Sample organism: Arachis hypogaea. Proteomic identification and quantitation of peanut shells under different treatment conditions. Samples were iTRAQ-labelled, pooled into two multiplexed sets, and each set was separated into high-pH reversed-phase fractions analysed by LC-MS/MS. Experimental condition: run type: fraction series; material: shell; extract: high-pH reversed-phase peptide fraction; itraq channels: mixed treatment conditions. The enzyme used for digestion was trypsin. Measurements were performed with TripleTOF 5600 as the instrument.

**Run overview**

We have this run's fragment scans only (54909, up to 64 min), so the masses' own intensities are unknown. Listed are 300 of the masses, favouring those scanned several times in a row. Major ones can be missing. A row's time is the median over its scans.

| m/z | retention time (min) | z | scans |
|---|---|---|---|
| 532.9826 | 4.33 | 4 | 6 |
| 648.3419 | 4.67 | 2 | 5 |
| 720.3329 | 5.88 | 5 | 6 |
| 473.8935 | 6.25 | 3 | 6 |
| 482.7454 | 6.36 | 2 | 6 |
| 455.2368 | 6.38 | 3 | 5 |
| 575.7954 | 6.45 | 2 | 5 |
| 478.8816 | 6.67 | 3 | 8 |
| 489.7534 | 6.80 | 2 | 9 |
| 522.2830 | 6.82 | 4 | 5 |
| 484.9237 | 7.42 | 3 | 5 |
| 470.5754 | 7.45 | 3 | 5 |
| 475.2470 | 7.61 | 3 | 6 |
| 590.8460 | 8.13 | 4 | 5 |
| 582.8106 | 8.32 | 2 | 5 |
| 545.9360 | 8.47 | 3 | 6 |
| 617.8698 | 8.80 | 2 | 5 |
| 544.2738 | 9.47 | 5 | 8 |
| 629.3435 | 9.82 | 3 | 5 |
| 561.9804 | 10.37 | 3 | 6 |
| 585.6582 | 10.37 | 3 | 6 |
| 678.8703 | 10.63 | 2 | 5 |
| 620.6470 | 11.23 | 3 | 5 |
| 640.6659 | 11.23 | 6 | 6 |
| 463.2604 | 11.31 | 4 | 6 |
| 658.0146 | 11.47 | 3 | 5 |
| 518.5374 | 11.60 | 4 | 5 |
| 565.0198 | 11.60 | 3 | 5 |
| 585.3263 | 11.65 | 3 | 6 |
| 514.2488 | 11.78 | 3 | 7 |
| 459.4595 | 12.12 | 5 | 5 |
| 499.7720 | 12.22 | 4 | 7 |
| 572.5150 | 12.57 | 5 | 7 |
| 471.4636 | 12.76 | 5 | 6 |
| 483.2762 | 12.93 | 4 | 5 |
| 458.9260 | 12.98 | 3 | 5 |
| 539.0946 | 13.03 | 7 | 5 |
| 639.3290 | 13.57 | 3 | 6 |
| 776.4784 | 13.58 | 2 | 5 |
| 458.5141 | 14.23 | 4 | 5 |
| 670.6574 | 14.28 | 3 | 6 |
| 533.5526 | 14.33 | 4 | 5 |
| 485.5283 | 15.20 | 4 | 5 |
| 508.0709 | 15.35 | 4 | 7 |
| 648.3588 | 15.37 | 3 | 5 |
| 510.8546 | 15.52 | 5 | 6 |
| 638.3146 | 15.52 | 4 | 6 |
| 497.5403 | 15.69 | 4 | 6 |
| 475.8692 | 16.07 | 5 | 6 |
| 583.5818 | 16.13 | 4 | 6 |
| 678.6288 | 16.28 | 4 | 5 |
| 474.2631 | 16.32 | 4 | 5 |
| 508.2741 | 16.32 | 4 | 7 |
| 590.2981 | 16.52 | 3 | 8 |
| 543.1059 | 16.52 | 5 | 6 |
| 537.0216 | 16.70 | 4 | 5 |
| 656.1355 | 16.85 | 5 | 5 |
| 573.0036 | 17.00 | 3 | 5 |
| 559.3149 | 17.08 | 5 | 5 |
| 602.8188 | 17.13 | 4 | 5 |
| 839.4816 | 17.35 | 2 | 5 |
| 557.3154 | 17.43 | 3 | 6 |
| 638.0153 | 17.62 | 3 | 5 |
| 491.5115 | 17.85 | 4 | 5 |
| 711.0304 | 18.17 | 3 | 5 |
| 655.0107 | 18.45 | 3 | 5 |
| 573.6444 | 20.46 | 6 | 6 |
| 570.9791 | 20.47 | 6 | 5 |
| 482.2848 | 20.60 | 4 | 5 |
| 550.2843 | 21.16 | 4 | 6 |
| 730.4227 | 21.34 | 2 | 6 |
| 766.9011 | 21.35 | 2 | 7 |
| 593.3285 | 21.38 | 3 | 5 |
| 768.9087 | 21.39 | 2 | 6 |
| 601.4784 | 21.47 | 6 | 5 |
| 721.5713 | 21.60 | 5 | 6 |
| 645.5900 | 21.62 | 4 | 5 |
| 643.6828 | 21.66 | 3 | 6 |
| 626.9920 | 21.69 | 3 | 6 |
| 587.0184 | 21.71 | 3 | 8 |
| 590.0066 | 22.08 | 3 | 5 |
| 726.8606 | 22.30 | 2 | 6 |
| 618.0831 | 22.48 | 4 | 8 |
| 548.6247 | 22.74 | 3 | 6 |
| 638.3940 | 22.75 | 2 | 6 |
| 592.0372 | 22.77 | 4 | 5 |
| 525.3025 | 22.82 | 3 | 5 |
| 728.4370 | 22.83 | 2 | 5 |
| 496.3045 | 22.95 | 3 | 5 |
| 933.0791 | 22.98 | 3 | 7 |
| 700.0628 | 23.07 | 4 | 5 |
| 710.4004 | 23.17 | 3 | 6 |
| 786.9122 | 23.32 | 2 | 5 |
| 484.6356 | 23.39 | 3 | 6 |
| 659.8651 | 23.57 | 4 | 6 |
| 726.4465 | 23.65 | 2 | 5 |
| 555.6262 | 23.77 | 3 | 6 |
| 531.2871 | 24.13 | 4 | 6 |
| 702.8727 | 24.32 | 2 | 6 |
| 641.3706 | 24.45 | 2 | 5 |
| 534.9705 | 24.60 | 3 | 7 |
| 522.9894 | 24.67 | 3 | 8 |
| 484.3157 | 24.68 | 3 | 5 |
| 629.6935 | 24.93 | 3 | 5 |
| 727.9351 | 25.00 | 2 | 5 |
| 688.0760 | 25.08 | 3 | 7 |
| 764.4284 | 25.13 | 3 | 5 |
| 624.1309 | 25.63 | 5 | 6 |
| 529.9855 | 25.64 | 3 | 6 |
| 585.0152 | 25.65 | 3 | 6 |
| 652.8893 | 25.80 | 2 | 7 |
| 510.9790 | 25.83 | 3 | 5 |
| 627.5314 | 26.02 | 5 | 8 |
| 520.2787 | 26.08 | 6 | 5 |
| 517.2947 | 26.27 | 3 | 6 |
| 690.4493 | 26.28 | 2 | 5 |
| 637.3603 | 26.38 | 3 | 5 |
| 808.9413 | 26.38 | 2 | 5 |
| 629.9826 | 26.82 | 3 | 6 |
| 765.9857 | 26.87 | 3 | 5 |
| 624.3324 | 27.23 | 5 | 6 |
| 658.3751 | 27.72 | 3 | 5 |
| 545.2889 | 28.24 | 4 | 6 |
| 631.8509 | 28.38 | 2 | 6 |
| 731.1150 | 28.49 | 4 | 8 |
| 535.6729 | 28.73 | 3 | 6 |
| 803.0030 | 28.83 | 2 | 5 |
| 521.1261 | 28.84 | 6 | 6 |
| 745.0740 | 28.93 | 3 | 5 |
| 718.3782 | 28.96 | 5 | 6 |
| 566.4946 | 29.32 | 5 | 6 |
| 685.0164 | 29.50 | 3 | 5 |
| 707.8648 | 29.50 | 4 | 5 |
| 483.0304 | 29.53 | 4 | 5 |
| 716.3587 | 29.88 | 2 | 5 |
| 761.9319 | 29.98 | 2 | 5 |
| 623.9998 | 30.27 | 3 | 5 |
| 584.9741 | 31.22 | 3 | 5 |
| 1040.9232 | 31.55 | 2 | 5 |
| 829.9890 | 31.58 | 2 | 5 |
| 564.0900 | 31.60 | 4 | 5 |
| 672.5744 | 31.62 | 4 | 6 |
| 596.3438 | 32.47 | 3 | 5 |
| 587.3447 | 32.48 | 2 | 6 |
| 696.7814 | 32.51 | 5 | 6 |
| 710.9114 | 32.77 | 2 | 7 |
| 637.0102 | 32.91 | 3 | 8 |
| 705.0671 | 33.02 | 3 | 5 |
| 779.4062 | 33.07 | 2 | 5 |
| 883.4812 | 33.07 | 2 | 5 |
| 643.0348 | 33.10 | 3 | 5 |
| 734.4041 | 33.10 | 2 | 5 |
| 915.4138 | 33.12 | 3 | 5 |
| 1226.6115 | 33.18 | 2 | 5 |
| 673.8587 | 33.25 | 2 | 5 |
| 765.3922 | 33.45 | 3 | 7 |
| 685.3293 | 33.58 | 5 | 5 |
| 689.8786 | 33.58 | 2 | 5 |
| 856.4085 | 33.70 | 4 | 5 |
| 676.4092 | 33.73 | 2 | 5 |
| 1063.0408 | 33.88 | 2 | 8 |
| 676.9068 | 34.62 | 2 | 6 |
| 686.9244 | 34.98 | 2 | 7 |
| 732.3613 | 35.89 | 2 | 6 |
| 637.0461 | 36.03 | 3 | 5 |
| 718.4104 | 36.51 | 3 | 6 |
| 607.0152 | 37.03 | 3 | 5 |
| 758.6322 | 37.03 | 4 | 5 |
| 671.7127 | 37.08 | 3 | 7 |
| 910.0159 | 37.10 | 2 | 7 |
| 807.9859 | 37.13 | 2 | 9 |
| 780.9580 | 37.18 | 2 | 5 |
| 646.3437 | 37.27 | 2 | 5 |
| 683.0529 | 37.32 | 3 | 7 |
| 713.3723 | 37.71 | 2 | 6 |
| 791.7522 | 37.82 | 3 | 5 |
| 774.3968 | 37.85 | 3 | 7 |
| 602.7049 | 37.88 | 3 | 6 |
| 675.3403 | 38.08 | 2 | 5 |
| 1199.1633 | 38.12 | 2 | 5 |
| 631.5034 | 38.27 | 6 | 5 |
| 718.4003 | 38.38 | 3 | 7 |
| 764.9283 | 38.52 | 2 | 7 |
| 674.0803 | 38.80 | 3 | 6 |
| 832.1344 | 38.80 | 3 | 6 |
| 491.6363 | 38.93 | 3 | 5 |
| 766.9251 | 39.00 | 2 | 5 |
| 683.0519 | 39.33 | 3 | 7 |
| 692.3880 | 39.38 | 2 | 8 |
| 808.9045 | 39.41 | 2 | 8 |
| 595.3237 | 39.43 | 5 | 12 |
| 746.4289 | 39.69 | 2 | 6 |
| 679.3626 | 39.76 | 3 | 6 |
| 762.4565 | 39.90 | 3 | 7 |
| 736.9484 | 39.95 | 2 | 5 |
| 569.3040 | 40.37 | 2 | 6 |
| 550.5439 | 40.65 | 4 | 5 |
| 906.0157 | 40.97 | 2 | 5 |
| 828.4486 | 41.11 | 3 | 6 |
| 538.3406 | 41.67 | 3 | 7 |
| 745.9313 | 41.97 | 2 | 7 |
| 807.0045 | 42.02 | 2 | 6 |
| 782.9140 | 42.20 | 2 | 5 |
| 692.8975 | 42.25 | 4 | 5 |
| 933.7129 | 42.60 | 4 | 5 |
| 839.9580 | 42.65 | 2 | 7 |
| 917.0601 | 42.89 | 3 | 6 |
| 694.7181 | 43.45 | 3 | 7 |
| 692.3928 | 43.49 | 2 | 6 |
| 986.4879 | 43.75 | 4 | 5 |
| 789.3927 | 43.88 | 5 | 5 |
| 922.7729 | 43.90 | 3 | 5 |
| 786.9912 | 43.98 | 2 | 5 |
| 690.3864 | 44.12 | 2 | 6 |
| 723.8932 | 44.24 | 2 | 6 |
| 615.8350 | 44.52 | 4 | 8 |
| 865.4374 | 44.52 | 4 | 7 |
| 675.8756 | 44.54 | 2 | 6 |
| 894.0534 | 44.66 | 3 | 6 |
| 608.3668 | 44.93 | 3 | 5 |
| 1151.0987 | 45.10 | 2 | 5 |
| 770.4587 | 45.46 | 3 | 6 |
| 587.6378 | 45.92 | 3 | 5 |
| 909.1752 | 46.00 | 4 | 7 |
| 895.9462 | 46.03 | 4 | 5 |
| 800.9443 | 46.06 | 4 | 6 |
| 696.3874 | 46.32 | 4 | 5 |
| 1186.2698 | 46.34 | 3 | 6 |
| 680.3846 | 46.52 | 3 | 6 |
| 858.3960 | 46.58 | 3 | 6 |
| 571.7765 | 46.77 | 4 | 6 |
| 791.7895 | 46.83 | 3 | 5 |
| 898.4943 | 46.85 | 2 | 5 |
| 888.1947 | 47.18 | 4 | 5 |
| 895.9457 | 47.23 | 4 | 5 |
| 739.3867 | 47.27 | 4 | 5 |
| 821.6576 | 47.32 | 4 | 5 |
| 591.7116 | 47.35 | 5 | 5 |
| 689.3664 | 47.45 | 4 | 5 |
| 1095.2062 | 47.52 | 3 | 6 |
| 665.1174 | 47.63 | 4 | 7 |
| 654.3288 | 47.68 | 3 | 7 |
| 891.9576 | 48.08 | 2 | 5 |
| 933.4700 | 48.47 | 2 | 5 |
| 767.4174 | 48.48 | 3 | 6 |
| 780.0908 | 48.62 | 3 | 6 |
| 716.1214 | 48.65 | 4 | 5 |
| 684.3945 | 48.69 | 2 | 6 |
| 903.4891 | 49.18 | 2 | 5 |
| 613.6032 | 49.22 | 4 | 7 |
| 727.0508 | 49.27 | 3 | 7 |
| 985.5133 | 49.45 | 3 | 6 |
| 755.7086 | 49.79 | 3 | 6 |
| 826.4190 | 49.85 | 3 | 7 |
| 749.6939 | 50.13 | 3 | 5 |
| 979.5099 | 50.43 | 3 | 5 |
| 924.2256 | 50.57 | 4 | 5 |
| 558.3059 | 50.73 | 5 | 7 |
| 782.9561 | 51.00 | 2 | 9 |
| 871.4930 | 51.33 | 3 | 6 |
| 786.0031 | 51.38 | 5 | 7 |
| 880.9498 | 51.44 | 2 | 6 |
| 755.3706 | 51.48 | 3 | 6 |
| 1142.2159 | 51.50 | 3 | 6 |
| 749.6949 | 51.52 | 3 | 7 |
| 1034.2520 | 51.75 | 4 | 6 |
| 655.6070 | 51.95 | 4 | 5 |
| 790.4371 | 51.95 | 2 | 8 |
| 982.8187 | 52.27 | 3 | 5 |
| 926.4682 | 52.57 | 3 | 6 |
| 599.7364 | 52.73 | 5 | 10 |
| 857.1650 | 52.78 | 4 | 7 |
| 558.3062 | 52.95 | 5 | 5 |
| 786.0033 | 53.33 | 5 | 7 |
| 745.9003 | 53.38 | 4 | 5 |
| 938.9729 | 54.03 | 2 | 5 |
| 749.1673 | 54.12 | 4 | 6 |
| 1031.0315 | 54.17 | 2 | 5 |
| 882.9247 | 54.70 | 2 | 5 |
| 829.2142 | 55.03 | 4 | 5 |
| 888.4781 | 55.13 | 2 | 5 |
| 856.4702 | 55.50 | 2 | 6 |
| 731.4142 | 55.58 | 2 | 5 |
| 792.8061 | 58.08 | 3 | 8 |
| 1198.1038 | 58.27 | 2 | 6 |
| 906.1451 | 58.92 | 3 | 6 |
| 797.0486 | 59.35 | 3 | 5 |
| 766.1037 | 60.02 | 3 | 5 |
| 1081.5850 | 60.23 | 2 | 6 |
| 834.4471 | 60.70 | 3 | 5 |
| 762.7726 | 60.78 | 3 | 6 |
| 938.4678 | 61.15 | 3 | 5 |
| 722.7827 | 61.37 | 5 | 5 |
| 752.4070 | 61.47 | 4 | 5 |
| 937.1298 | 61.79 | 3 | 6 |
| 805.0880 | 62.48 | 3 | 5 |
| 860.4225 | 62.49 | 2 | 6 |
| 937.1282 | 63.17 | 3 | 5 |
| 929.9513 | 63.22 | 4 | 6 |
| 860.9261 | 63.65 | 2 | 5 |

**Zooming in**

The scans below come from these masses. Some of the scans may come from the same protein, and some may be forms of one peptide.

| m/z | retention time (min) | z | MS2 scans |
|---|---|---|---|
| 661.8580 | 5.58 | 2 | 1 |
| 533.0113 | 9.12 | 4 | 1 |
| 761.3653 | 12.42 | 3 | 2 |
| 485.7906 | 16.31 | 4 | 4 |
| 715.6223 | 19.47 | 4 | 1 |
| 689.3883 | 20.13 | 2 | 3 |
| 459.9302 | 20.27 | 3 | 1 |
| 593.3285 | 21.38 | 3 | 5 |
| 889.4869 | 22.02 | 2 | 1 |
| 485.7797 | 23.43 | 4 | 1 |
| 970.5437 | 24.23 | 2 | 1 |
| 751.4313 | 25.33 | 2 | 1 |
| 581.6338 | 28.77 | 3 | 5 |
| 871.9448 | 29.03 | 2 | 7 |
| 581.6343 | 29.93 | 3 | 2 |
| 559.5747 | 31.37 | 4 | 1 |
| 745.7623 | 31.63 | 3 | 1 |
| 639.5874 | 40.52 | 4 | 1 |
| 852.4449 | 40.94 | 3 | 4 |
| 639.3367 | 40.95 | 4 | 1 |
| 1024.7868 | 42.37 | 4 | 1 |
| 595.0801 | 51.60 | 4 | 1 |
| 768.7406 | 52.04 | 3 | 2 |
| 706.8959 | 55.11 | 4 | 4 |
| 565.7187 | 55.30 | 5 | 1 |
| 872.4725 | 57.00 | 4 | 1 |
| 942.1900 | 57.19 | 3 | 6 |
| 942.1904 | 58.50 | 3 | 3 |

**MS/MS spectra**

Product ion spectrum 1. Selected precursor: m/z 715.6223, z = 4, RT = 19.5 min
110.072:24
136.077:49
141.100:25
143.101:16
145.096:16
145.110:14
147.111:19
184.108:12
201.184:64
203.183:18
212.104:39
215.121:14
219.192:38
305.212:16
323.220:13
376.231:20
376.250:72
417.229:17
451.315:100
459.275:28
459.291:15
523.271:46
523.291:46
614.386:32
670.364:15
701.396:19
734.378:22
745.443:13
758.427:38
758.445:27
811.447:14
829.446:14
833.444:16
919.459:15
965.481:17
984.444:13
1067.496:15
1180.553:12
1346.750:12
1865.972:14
Interpretation: [+304.2054]-AM[+15.9949]PNVLMLRPADGNETAGSYK[+304.2054] (confidence 0.90)
Peak identities:
m/z 451.315: y1
m/z 614.386: y2
m/z 701.396: y3
m/z 758.427: y4
m/z 376.250: b1
m/z 523.291: b2
m/z 734.378: b4
m/z 833.444: b5
m/z 1346.750: b9
m/z 965.481: b15^2+
m/z 811.447: y5-H2O
m/z 1865.972: b15-CH4SO
m/z 136.077: immonium Y
m/z 305.212: intact tag

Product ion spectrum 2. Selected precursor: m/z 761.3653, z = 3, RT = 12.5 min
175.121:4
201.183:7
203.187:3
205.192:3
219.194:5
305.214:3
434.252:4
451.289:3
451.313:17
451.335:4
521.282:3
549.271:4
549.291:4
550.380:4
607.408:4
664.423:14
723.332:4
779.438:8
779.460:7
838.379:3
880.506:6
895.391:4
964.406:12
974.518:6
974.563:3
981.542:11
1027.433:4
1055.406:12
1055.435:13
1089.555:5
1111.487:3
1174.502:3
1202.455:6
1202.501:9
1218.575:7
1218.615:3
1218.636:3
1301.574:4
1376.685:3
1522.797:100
Interpretation: [+304.2054]-SESDDGC[+57.0215]FVTTDGGVK[+304.2054] (confidence 0.99)
Peak identities:
m/z 451.313: y1
m/z 550.380: y2
m/z 607.408: y3
m/z 664.423: y4
m/z 779.460: y5
m/z 880.506: y6
m/z 981.542: y7
m/z 521.282: b2
m/z 723.332: b4
m/z 838.379: b5
m/z 895.391: b6
m/z 1055.435: b7
m/z 1202.501: b8
m/z 1301.574: b9
m/z 1027.433: a7
m/z 1174.502: a8
m/z 305.214: intact tag

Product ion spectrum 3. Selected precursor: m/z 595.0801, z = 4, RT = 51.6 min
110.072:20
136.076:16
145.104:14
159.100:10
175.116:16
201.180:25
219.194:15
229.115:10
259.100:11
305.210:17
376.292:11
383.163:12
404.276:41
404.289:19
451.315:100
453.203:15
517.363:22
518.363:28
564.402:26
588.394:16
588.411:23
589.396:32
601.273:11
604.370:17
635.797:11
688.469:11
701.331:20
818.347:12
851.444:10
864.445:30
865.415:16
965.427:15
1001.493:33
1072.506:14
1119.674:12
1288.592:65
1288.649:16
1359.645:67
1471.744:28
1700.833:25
Interpretation: [+304.2054]-GIEMEHATDALIDLIK[+304.2054] (confidence 0.99)
Peak identities:
m/z 451.315: y1
m/z 564.402: y2
m/z 604.370: b3
m/z 864.445: b5
m/z 1001.493: b6
m/z 1288.592: b9
m/z 1359.645: b10
m/z 1700.833: b13
m/z 635.797: b9-H2O^2+
m/z 229.115: int. ID
m/z 110.072: immonium H
m/z 305.210: intact tag

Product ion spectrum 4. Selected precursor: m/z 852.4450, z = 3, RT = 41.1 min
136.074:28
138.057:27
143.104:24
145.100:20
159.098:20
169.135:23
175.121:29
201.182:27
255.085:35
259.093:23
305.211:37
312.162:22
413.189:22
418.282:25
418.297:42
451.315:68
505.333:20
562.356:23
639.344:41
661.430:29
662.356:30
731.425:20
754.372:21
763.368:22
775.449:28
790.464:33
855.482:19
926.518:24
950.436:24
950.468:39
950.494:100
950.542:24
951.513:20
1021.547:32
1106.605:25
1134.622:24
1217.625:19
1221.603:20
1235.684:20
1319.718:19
Interpretation: [+304.2054]-ISGVESSGLTVDGVPVDSYLTR (confidence 0.99)
Peak identities:
m/z 175.121: y1
m/z 639.344: y5
m/z 754.372: y6
m/z 950.494: y8
m/z 1106.605: y10
m/z 1221.603: y11
m/z 418.297: b1
m/z 505.333: b2
m/z 562.356: b3
m/z 661.430: b4
m/z 790.464: b5
m/z 1021.547: b8
m/z 1134.622: b9
m/z 1235.684: b10
m/z 136.074: immonium Y
m/z 305.211: intact tag

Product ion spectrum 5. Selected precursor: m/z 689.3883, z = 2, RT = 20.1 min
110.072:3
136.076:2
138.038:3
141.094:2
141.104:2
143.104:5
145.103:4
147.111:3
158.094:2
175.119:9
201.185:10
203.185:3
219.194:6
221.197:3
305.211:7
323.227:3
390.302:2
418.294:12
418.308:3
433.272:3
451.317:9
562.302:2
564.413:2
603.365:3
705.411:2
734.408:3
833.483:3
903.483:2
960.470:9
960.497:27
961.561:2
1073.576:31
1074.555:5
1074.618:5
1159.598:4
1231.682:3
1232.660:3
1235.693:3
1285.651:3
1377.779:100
Interpretation: [+304.2054]-IGQMVQIER (confidence 0.98)
Peak identities:
m/z 175.119: y1
m/z 903.483: y7
m/z 960.497: y8
m/z 418.294: b1
m/z 603.365: b3
m/z 734.408: b4
m/z 833.483: b5
m/z 961.561: b6
m/z 1074.618: b7
m/z 158.094: y1-NH3
m/z 390.302: a1
m/z 1377.779: prec
m/z 305.211: intact tag

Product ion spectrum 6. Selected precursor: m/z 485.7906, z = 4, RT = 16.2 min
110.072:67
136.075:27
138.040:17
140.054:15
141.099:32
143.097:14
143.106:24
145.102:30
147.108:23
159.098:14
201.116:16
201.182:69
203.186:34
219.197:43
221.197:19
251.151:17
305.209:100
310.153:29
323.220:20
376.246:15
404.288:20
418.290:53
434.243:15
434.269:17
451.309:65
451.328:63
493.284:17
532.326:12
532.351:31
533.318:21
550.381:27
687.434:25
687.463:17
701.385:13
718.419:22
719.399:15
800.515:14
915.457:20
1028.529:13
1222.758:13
Interpretation: [+304.2054]-LNADIATHIHVK[+304.2054] (confidence 0.90)
Peak identities:
m/z 451.309: y1
m/z 550.381: y2
m/z 687.434: y3
m/z 800.515: y4
m/z 418.290: b1
m/z 532.326: b2
m/z 110.072: immonium H
m/z 305.209: intact tag

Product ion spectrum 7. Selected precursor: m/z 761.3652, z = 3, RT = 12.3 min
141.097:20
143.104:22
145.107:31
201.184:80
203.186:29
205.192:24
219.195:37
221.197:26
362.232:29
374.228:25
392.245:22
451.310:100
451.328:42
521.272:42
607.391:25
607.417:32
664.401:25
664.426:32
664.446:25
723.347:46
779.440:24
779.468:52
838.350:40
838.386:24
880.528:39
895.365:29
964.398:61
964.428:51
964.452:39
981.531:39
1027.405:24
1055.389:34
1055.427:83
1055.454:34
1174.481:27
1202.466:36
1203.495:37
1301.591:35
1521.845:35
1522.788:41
Same precursor as scan 2 and at about the same time. The peaks in common include scan 2's b4, b5, b7, y1, y3, y4 and y5.
Interpretation: [+304.2054]-SESDDGC[+57.0215]FVTTDGGVK[+304.2054] (confidence 0.99)
Peak identities:
m/z 451.310: y1
m/z 607.417: y3
m/z 664.426: y4
m/z 779.468: y5
m/z 392.245: b1
m/z 723.347: b4
m/z 838.386: b5
m/z 1055.427: b7

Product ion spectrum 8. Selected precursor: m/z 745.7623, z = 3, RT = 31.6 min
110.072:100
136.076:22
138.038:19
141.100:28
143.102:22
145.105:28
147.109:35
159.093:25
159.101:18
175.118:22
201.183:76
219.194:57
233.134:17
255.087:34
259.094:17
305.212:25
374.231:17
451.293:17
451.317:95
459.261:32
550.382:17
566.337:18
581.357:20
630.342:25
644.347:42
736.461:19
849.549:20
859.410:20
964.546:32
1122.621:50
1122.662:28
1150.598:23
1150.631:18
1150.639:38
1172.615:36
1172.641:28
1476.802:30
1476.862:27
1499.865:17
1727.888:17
Interpretation: [+304.2054]-RFEGLGWHVIWVK[+304.2054] (confidence 0.99)
Peak identities:
m/z 451.317: y1
m/z 550.382: y2
m/z 736.461: y3
m/z 849.549: y4
m/z 964.546: b6
m/z 1150.631: b7
m/z 644.347: b8^2+
m/z 1499.865: b10
m/z 110.072: immonium H
m/z 159.093: immonium W
m/z 305.212: intact tag

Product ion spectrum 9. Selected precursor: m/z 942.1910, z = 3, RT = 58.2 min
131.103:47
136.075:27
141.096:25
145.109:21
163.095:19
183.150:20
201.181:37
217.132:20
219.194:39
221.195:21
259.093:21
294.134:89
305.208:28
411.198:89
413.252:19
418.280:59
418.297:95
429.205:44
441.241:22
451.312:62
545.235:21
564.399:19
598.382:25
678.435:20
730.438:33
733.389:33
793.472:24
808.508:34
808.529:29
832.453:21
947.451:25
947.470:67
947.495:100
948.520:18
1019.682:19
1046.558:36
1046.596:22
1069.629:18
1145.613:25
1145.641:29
Interpretation: [+304.2054]-LEADVDVVVAPPFVYIDQVK[+304.2054] (confidence 0.90)
Peak identities:
m/z 451.312: y1
m/z 678.435: y3
m/z 793.472: y4
m/z 1069.629: y6
m/z 1046.596: y16^2+
m/z 418.297: b1
m/z 733.389: b4
m/z 832.453: b5
m/z 947.495: b6
m/z 1046.558: b7
m/z 1145.641: b8
m/z 136.075: immonium Y
m/z 305.208: intact tag

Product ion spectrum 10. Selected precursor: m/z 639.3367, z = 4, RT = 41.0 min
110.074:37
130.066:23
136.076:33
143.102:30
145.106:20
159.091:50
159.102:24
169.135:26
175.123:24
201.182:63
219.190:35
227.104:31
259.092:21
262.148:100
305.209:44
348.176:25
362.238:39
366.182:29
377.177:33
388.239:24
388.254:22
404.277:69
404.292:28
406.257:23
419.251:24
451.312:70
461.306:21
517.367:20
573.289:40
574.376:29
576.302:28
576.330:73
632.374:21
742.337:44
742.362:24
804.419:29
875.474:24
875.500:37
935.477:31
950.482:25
Interpretation: [+304.2054]-GVDPMMLLHDLPHVEDK[+304.2054] (confidence 0.90)
Peak identities:
m/z 451.312: y1
m/z 362.238: b1
m/z 461.306: b2
m/z 576.330: b3
m/z 804.419: b5
m/z 935.477: b6
m/z 110.074: immonium H

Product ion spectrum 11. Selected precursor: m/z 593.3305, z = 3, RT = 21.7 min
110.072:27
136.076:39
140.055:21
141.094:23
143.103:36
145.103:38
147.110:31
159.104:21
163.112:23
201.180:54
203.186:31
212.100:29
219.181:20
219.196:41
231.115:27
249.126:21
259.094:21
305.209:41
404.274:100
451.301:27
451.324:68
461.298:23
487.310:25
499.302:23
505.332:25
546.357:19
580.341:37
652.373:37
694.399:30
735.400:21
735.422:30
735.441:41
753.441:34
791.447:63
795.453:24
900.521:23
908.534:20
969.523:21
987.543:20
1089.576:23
Interpretation: [+304.2054]-VTFTFSPNEK[+304.2054] (confidence 0.99)
Peak identities:
m/z 451.324: y1
m/z 694.399: y3
m/z 791.447: y4
m/z 404.274: b1
m/z 505.332: b2
m/z 753.441: b4
m/z 900.521: b5
m/z 987.543: b6
m/z 487.310: b2-H2O
m/z 735.441: b4-H2O
m/z 969.523: b6-H2O
m/z 305.209: intact tag

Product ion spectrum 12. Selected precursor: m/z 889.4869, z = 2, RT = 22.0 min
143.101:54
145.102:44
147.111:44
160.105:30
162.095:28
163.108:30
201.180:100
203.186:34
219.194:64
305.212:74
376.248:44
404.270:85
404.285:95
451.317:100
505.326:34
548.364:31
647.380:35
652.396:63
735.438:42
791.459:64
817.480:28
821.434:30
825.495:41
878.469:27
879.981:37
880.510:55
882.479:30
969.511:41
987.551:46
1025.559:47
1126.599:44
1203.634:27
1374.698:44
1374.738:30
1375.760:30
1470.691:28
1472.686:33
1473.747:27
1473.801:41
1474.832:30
The same neutral mass as scan 11, in a different charge state and at about the same time. The peaks in common include scan 11's b2, b6, y1 and y4.
Interpretation: [+304.2054]-VTFTFSPNEK[+304.2054] (confidence 0.99)
Peak identities:
m/z 451.317: y1
m/z 791.459: y4
m/z 1025.559: y6
m/z 1126.599: y7
m/z 1374.738: y9
m/z 404.285: b1
m/z 505.326: b2
m/z 652.396: b3
m/z 987.551: b6
m/z 735.438: b4-H2O
m/z 880.510: prec-H2O^2+
m/z 305.212: intact tag

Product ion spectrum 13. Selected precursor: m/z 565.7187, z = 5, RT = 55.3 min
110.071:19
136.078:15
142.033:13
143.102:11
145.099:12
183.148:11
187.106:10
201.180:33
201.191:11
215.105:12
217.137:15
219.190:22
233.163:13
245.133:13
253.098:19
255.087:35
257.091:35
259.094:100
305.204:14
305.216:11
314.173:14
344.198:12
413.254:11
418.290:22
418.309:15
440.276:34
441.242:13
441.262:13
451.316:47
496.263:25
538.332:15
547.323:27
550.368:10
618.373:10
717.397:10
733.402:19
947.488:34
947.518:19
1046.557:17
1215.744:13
Same neutral mass as scan 9, at another charge, but 3 min earlier. Shared peaks include scan 9's b1, b4, b6, b7 and y1.
Interpretation: [+304.2054]-LEADVDVVVAPPFVYIDQVK[+304.2054] (confidence 0.90)
Peak identities:
m/z 451.316: y1
m/z 418.290: b1
m/z 618.373: b3
m/z 733.402: b4
m/z 947.488: b6
m/z 1046.557: b7
m/z 136.078: immonium Y

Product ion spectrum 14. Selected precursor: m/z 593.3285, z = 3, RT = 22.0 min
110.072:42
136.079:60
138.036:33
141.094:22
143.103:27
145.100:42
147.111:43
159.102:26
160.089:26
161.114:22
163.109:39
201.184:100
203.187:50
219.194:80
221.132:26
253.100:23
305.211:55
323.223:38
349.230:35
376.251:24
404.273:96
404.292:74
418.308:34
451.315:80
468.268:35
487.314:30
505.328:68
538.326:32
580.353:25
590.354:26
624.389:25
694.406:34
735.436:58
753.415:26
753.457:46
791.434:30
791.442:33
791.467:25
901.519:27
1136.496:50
The same neutral mass as scan 12, at another charge and at about the same time. The peaks in common include that scan's b2, y1 and y4.
Interpretation: [+304.2054]-VTFTFSPNEK[+304.2054] (confidence 0.99)
Peak identities:
m/z 451.315: y1
m/z 580.353: y2
m/z 694.406: y3
m/z 791.467: y4
m/z 404.273: b1
m/z 505.328: b2
m/z 753.457: b4
m/z 487.314: b2-H2O
m/z 735.436: b4-H2O
m/z 305.211: intact tag

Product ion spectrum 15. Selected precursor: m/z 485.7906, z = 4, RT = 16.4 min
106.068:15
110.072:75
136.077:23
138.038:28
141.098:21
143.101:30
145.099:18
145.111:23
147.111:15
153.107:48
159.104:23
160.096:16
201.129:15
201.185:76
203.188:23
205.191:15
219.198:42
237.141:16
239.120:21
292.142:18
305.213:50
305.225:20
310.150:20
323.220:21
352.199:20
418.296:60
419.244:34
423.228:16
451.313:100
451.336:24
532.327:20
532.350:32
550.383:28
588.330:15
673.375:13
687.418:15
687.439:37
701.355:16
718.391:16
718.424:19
The same precursor as scan 6 and at about the same time. The peaks in common include scan 6's b1, y1, y2 and y3.
Interpretation: [+304.2054]-LNADIATHIHVK[+304.2054] (confidence 0.99)
Peak identities:
m/z 451.313: y1
m/z 550.383: y2
m/z 687.439: y3
m/z 418.296: b1
m/z 532.350: b2
m/z 718.391: b4
m/z 310.150: int. ATH
m/z 423.228: int. IATH
m/z 110.072: immonium H

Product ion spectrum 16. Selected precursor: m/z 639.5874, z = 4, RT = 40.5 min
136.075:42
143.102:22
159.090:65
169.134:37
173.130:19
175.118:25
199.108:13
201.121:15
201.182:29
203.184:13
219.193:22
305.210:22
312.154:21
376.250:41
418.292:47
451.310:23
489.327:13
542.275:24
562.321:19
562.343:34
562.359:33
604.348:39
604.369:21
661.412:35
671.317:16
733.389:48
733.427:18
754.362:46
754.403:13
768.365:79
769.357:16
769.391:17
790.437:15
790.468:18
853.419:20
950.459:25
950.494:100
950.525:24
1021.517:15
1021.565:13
Same neutral mass as scan 4, at another charge. Recurring here: that scan's b1, b3, b5, b8, y1, y6 and y8.
Interpretation: [+304.2054]-ISGVESSGLTVDGVPVDSYLTR (confidence 0.90)
Peak identities:
m/z 175.118: y1
m/z 754.362: y6
m/z 853.419: y7
m/z 950.494: y8
m/z 418.292: b1
m/z 562.343: b3
m/z 661.412: b4
m/z 790.468: b5
m/z 1021.565: b8
m/z 312.154: int. PVD
m/z 136.075: immonium Y
m/z 305.210: intact tag

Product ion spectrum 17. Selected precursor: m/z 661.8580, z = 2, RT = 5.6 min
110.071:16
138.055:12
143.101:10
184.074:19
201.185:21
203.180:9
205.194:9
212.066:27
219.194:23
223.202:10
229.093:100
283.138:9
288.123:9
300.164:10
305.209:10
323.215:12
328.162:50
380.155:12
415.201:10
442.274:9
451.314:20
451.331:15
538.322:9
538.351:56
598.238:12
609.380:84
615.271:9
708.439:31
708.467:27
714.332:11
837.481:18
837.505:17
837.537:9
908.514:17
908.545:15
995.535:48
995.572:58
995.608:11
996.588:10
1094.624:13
Interpretation: NNVSAEVASK[+304.2054] (confidence 0.99)
Peak identities:
m/z 451.314: y1
m/z 538.351: y2
m/z 609.380: y3
m/z 708.467: y4
m/z 837.505: y5
m/z 908.545: y6
m/z 995.572: y7
m/z 1094.624: y8
m/z 229.093: b2
m/z 328.162: b3
m/z 415.201: b4
m/z 615.271: b6
m/z 714.332: b7
m/z 212.066: b2-NH3
m/z 598.238: b6-NH3
m/z 300.164: a3

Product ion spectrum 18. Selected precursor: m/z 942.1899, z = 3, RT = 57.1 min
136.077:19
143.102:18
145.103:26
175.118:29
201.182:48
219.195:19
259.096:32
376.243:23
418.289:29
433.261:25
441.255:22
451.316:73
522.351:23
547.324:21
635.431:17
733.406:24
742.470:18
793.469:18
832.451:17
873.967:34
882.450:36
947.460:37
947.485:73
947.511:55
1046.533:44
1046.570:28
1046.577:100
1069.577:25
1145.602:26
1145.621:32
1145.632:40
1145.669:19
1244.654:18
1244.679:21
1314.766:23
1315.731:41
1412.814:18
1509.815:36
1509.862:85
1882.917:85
Same precursor as scan 9. The peaks in common include scan 9's b1, b4, b6, b7, b8, y1 and y4.
Interpretation: [+304.2054]-LEADVDVVVAPPFVYIDQVK[+304.2054] (confidence 0.99)
Peak identities:
m/z 451.316: y1
m/z 793.469: y4
m/z 418.289: b1
m/z 733.406: b4
m/z 947.511: b6
m/z 1046.570: b7
m/z 1145.632: b8
m/z 1315.731: b10
m/z 1412.814: b11
m/z 1509.862: b12
m/z 136.077: immonium Y

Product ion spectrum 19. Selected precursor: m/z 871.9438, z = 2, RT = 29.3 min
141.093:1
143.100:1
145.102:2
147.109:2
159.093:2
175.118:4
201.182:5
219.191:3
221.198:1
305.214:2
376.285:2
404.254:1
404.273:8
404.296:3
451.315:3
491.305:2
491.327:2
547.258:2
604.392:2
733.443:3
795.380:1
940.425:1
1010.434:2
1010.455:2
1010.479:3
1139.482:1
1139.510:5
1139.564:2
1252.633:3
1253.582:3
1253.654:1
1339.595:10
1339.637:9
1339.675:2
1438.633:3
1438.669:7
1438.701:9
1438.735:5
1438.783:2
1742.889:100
Interpretation: [+304.2054]-VSIEAGSTFGWER (confidence 0.99)
Peak identities:
m/z 175.118: y1
m/z 547.258: y4
m/z 795.380: y6
m/z 1010.479: y9
m/z 1139.510: y10
m/z 1339.637: y12
m/z 404.273: b1
m/z 491.305: b2
m/z 604.392: b3
m/z 733.443: b4
m/z 1253.654: b10
m/z 376.285: a1
m/z 1742.889: prec
m/z 159.093: immonium W
m/z 305.214: intact tag

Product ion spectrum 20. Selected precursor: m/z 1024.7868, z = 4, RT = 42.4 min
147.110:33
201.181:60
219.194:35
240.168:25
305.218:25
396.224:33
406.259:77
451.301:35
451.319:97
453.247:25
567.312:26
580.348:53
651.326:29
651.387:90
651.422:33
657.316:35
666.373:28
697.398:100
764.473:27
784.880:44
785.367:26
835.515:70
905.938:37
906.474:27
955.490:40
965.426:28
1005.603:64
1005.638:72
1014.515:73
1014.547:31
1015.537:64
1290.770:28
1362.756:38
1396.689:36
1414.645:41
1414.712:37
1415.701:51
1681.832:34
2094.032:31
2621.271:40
Interpretation: [+304.2054]-TPGHPENFETPGIEVTTGPLGQGIAN[+0.9840]AVGLALAEK[+304.2054] picked at isotope +1 (confidence 0.70) or [+304.2054]-TPGHPENFETPGIEVTTGPLGQ[+0.9840]GIAN[+0.9840]AVGLALAEK[+304.2054] (confidence 0.15) or anything else (confidence 0.15)
A deamidated peptide is hard to tell from a heavier isotope of the unmodified one.
Peak identities for the leading candidate:
m/z 451.319: y1
m/z 651.387: y3
m/z 764.473: y4
m/z 835.515: y5
m/z 1005.638: y7
m/z 1290.770: y10
m/z 406.259: b1
m/z 697.398: b4
m/z 657.316: b9^2+
m/z 1414.712: b10
m/z 784.880: b12^2+
m/z 1681.832: b13
m/z 905.938: b14^2+
m/z 955.490: b15^2+
m/z 2621.271: b23
m/z 453.247: b6-H2O^2+
m/z 1396.689: b10-H2O
m/z 2094.032: b17-H2O
m/z 396.224: int. PLGQ

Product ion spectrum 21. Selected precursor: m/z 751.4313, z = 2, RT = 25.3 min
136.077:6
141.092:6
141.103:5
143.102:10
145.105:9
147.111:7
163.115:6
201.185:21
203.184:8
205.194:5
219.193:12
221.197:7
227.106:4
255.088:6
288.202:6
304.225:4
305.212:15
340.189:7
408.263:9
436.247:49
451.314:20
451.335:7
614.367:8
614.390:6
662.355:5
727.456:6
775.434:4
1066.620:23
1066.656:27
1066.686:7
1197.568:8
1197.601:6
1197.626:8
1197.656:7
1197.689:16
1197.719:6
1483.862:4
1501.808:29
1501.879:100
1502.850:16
Interpretation: [+304.2054]-MPELLYK[+304.2054] (confidence 0.90)
Peak identities:
m/z 451.314: y1
m/z 614.390: y2
m/z 727.456: y3
m/z 1066.656: y6
m/z 436.247: b1
m/z 662.355: b3
m/z 775.434: b4
m/z 408.263: a1
m/z 340.189: int. PEL
m/z 136.077: immonium Y
m/z 305.212: intact tag

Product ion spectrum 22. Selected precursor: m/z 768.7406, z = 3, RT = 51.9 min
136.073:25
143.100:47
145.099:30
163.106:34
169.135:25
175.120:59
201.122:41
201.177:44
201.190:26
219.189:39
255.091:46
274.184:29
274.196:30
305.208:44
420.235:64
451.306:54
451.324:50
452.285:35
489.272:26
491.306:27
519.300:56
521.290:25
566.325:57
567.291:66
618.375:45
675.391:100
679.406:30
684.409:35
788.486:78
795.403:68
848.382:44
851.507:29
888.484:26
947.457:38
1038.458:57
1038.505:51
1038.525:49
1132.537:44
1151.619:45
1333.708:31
Interpretation: [+304.2054]-DVVGIVATLGQVEDDNLSR (confidence 0.99)
Peak identities:
m/z 175.120: y1
m/z 489.272: y4
m/z 848.382: y7
m/z 947.457: y8
m/z 1132.537: y10
m/z 420.235: b1
m/z 519.300: b2
m/z 618.375: b3
m/z 675.391: b4
m/z 788.486: b5
m/z 491.306: a2

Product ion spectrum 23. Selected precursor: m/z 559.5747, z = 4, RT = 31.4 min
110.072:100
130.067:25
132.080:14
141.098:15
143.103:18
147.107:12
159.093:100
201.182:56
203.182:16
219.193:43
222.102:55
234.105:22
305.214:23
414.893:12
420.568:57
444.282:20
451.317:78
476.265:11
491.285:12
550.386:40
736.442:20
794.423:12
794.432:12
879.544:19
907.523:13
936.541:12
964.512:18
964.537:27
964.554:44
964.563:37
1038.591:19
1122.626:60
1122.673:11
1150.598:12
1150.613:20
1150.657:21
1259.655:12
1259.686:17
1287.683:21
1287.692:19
Same neutral mass as scan 8, in a different charge state and at about the same time. The peaks in common include that scan's b6, b7, y1 and y2.
Interpretation: [+304.2054]-RFEGLGWHVIWVK[+304.2054] (confidence 0.99)
Peak identities:
m/z 451.317: y1
m/z 550.386: y2
m/z 794.432: b4
m/z 907.523: b5
m/z 964.554: b6
m/z 1150.613: b7
m/z 1287.692: b8
m/z 1259.686: a8
m/z 110.072: immonium H
m/z 159.093: immonium W
m/z 305.214: intact tag

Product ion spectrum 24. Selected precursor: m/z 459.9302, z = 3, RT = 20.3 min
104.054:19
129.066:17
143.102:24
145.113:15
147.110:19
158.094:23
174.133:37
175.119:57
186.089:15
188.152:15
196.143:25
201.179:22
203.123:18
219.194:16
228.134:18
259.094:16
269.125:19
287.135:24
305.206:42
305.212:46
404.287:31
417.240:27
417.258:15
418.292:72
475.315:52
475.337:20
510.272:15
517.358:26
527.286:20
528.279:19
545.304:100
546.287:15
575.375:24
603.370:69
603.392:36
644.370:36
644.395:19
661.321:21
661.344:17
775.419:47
The same neutral mass as scan 5, in a different charge state and at about the same time. Recurring here: scan 5's b1, b3 and y1.
Interpretation: [+304.2054]-IGQMVQIER (confidence 0.99)
Peak identities:
m/z 175.119: y1
m/z 417.240: y3
m/z 545.304: y4
m/z 644.370: y5
m/z 775.419: y6
m/z 418.292: b1
m/z 475.315: b2
m/z 603.370: b3
m/z 158.094: y1-NH3
m/z 287.135: y2-NH3
m/z 527.286: y4-H2O
m/z 528.279: y4-NH3
m/z 575.375: a3
m/z 228.134: int. VQ
m/z 104.054: immonium M
m/z 305.212: intact tag

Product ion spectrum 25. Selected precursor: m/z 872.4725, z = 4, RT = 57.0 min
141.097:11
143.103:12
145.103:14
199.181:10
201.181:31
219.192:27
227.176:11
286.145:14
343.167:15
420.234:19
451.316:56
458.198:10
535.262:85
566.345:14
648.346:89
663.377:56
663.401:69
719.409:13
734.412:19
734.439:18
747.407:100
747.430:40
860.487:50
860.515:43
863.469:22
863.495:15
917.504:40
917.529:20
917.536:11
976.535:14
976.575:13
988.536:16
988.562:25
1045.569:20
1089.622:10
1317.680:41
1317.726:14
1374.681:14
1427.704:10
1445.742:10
Interpretation: [+304.2054]-DDLVIGAGSNAGALLVDGLGDGILLEAPDK[+304.2054] (confidence 0.99)
Peak identities:
m/z 451.316: y1
m/z 566.345: y2
m/z 663.401: y3
m/z 734.439: y4
m/z 863.469: y5
m/z 976.575: y6
m/z 420.234: b1
m/z 535.262: b2
m/z 648.346: b3
m/z 747.430: b4
m/z 860.515: b5
m/z 917.529: b6
m/z 988.562: b7
m/z 1045.569: b8
m/z 1317.680: b11
m/z 1445.742: b13
m/z 199.181: int. LL-CO
m/z 227.176: int. LL

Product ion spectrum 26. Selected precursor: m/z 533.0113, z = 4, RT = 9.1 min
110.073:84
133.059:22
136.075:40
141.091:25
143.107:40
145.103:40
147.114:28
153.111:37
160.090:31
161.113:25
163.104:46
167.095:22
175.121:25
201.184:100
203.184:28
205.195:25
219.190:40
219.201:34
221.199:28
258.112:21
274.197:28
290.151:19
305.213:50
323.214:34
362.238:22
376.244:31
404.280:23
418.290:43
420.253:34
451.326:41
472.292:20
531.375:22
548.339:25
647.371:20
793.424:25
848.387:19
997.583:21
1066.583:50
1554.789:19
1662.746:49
Interpretation: no peptide assigned

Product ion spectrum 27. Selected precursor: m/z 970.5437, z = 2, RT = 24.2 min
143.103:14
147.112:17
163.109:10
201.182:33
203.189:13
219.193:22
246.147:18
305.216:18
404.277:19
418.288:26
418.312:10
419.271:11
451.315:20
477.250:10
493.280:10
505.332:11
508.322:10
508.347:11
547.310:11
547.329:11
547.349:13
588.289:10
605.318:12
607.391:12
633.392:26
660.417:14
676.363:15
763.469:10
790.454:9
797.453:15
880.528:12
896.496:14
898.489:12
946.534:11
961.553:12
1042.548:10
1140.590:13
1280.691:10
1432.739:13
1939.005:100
Interpretation: [+304.2054]-IEISAQNSWVGK[+304.2054] (confidence 0.99)
Peak identities:
m/z 451.315: y1
m/z 508.347: y2
m/z 880.528: y5
m/z 1280.691: y9
m/z 547.349: b2
m/z 660.417: b3
m/z 946.534: b6
m/z 961.553: prec-H2O^2+

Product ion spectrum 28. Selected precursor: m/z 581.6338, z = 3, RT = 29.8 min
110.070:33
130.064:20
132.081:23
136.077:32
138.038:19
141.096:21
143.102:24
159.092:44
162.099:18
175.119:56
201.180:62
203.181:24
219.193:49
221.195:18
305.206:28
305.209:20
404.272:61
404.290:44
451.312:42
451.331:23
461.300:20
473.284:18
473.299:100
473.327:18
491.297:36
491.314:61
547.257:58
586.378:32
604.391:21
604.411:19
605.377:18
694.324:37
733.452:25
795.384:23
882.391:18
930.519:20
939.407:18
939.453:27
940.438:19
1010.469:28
The same neutral mass as scan 19, at another charge and at about the same time. Shared peaks include scan 19's b2, b3, b4, y1, y4, y6 and y9.
Interpretation: [+304.2054]-VSIEAGSTFGWER (confidence 0.99)
Peak identities:
m/z 175.119: y1
m/z 547.257: y4
m/z 694.324: y5
m/z 795.384: y6
m/z 1010.469: y9
m/z 491.314: b2
m/z 604.391: b3
m/z 733.452: b4
m/z 473.299: b2-H2O
m/z 586.378: b3-H2O
m/z 930.519: b7-H2O
m/z 159.092: immonium W

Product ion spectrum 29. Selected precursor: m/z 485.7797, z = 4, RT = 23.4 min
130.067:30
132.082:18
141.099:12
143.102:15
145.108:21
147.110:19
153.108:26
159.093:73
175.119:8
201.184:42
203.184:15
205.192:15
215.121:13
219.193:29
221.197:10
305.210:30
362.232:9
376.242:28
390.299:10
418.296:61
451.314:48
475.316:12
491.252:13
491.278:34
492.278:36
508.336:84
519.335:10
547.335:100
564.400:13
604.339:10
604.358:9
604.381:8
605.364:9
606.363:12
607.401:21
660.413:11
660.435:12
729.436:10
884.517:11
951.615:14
Same neutral mass as scan 27, at another charge. The peaks in common include that scan's b3, y1 and y2.
Interpretation: [+304.2054]-IEISAQNSWVGK[+304.2054] (confidence 0.99)
Peak identities:
m/z 451.314: y1
m/z 508.336: y2
m/z 607.401: y3
m/z 418.296: b1
m/z 547.335: b2
m/z 660.413: b3
m/z 729.436: b4-H2O
m/z 390.299: a1
m/z 519.335: a2
m/z 159.093: immonium W
m/z 305.210: intact tag

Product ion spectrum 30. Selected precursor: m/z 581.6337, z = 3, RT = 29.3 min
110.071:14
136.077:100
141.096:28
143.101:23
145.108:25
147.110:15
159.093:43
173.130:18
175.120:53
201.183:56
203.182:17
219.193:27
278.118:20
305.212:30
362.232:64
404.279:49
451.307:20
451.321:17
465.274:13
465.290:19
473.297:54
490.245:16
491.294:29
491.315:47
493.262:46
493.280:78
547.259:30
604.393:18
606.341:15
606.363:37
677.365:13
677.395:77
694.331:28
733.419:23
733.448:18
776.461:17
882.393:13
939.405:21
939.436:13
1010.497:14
The same precursor as scan 28 and at about the same time. Recurring here: scan 28's b2, b3, b4, y1, y4 and y5.
Interpretation: [+304.2054]-VSIEAGSTFGWER (confidence 0.99)
Peak identities:
m/z 175.120: y1
m/z 490.245: y3
m/z 547.259: y4
m/z 694.331: y5
m/z 882.393: y7
m/z 939.436: y8
m/z 404.279: b1
m/z 491.315: b2
m/z 604.393: b3
m/z 733.448: b4
m/z 473.297: b2-H2O
m/z 159.093: immonium W
m/z 305.212: intact tag

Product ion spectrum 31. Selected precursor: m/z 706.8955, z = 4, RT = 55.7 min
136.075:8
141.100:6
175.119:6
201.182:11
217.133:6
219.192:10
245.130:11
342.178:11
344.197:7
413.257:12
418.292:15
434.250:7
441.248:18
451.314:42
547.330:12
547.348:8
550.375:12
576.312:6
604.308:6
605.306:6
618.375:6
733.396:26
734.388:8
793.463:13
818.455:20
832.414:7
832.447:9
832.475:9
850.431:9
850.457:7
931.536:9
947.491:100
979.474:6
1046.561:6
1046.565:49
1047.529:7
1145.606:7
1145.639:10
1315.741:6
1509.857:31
The same neutral mass as scan 9, at another charge, but 2 min earlier. Shared peaks include scan 9's b1, b4, b6, b7, b8, y1 and y4.
Interpretation: [+304.2054]-LEADVDVVVAPPFVYIDQVK[+304.2054] (confidence 0.99)
Peak identities:
m/z 451.314: y1
m/z 793.463: y4
m/z 418.292: b1
m/z 547.348: b2
m/z 618.375: b3
m/z 733.396: b4
m/z 832.475: b5
m/z 947.491: b6
m/z 1046.565: b7
m/z 1145.639: b8
m/z 1315.741: b10
m/z 1509.857: b12
m/z 217.133: int. PF-CO
m/z 245.130: int. PF
m/z 342.178: int. PPF
m/z 344.197: int. PFV
m/z 441.248: int. PPFV
m/z 604.308: int. PPFVY
m/z 136.075: immonium Y

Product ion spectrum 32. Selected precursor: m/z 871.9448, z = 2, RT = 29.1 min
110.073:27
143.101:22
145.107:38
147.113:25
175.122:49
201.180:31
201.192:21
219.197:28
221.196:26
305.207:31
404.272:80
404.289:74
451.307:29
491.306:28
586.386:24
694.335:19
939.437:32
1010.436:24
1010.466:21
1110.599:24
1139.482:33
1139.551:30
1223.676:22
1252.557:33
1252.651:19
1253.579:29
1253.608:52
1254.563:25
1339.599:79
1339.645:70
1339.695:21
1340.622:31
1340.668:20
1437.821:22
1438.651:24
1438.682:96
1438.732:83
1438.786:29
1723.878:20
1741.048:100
Same precursor as scan 19 and at about the same time. Recurring here: scan 19's b2, y1, y9 and y12.
Interpretation: [+304.2054]-VSIEAGSTFGWER (confidence 0.99)
Peak identities:
m/z 175.122: y1
m/z 694.335: y5
m/z 939.437: y8
m/z 1010.466: y9
m/z 1339.645: y12
m/z 404.289: b1
m/z 491.306: b2
m/z 586.386: b3-H2O

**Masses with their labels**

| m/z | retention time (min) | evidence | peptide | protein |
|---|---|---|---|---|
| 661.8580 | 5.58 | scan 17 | NNVSAEVASK[+304.2054] | Triosephosphate isomerase (A0A444YP41) |
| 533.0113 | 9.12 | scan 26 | unassigned | - |
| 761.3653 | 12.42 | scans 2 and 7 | [+304.2054]-SESDDGC[+57.0215]FVTTDGGVK[+304.2054] | Alpha-L-arabinofuranosidase B arabinose-binding domain-containing protein (A0A445A9K8) |
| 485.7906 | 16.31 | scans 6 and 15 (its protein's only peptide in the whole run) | [+304.2054]-LNADIATHIHVK[+304.2054] | ACT domain-containing protein ACR (A0A6B9VCD4) (rests on one peptide) |
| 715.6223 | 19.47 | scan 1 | [+304.2054]-AM[+15.9949]PNVLMLRPADGNETAGSYK[+304.2054] | transketolase (A0A445E6W9) |
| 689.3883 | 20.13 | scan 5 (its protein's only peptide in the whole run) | [+304.2054]-IGQMVQIER | beta-glucosidase (A0A444YE88) (rests on one peptide) |
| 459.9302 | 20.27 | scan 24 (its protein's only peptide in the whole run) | [+304.2054]-IGQMVQIER | beta-glucosidase (A0A444YE88) (rests on one peptide) |
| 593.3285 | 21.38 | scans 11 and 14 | [+304.2054]-VTFTFSPNEK[+304.2054] | Alpha-L-arabinofuranosidase B arabinose-binding domain-containing protein (A0A445A9K8) |
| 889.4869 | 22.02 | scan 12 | [+304.2054]-VTFTFSPNEK[+304.2054] | Alpha-L-arabinofuranosidase B arabinose-binding domain-containing protein (A0A445A9K8) |
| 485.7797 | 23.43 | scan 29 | [+304.2054]-IEISAQNSWVGK[+304.2054] | Triosephosphate isomerase (A0A444YP41) |
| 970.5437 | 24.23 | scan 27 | [+304.2054]-IEISAQNSWVGK[+304.2054] | Triosephosphate isomerase (A0A444YP41) |
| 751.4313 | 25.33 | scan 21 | [+304.2054]-MPELLYK[+304.2054] | 4-hydroxy-3-methylbut-2-en-1-yl diphosphate synthase (ferredoxin), chloroplastic (A0A445BVW2) |
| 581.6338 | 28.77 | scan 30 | [+304.2054]-VSIEAGSTFGWER | transketolase (A0A445E6W9) |
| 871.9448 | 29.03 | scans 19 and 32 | [+304.2054]-VSIEAGSTFGWER | transketolase (A0A445E6W9) |
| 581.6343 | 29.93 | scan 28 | [+304.2054]-VSIEAGSTFGWER | transketolase (A0A445E6W9) |
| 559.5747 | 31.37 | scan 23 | [+304.2054]-RFEGLGWHVIWVK[+304.2054] | transketolase (A0A445E6W9) |
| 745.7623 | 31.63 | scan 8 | [+304.2054]-RFEGLGWHVIWVK[+304.2054] | transketolase (A0A445E6W9) |
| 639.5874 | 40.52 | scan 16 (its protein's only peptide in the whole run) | [+304.2054]-ISGVESSGLTVDGVPVDSYLTR | V-type proton ATPase subunit C (A0A444YS81) (rests on one peptide) |
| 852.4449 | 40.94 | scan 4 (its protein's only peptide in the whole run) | [+304.2054]-ISGVESSGLTVDGVPVDSYLTR | V-type proton ATPase subunit C (A0A444YS81) (rests on one peptide) |
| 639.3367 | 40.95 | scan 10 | [+304.2054]-GVDPMMLLHDLPHVEDK[+304.2054] | a variant or close relative of 4-hydroxy-3-methylbut-2-en-1-yl diphosphate synthase (ferredoxin), chloroplastic (A0A445BVW2) |
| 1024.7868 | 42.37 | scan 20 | [+304.2054]-TPGHPENFETPGIEVTTGPLGQGIAN[+0.9840]AVGLALAEK[+304.2054] picked at isotope +1 (uncertain) | transketolase (A0A445E6W9) |
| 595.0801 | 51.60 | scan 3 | [+304.2054]-GIEMEHATDALIDLIK[+304.2054] | 4-hydroxy-3-methylbut-2-en-1-yl diphosphate synthase (ferredoxin), chloroplastic (A0A445BVW2) |
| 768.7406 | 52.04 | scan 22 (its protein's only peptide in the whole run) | [+304.2054]-DVVGIVATLGQVEDDNLSR | Protein DEFECTIVE IN MERISTEM SILENCING (A0A445D0F4) (rests on one peptide) |
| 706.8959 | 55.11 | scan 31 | [+304.2054]-LEADVDVVVAPPFVYIDQVK[+304.2054] | Triosephosphate isomerase (A0A444YP41) |
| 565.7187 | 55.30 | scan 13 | [+304.2054]-LEADVDVVVAPPFVYIDQVK[+304.2054] | Triosephosphate isomerase (A0A444YP41) |
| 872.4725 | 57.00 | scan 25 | [+304.2054]-DDLVIGAGSNAGALLVDGLGDGILLEAPDK[+304.2054] | 4-hydroxy-3-methylbut-2-en-1-yl diphosphate synthase (ferredoxin), chloroplastic (A0A445BVW2) |
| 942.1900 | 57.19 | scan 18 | [+304.2054]-LEADVDVVVAPPFVYIDQVK[+304.2054] | Triosephosphate isomerase (A0A444YP41) |
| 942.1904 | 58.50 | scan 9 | [+304.2054]-LEADVDVVVAPPFVYIDQVK[+304.2054] | Triosephosphate isomerase (A0A444YP41) |

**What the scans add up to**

- Scans 1, 8, 19, 20, 23, 28, 30 and 32: 4 peptides of transketolase (Ahy_A02g005400, A0A445E6W9). These scans cover residues 172-206, 279-291, 559-579 and 684-696 of its 738 residues.
- Scans 2, 7, 11, 12 and 14: 2 peptides of Alpha-L-arabinofuranosidase B arabinose-binding domain-containing protein (Ahy_B03g068278, A0A445A9K8). These scans cover residues 546-555 and 784-799 of its 859 residues.
- Scans 3, 10, 21 and 25: 4 peptides of 4-hydroxy-3-methylbut-2-en-1-yl diphosphate synthase (ferredoxin), chloroplastic (Ahy_A08g039301, A0A445BVW2) or of its close relatives.
- Scans 9, 13, 17, 18, 27, 29 and 31: 3 peptides of Triosephosphate isomerase (Ahy_B06g082725, A0A444YP41). These scans cover residues 95-114, 121-132 and 275-284 of its 336 residues.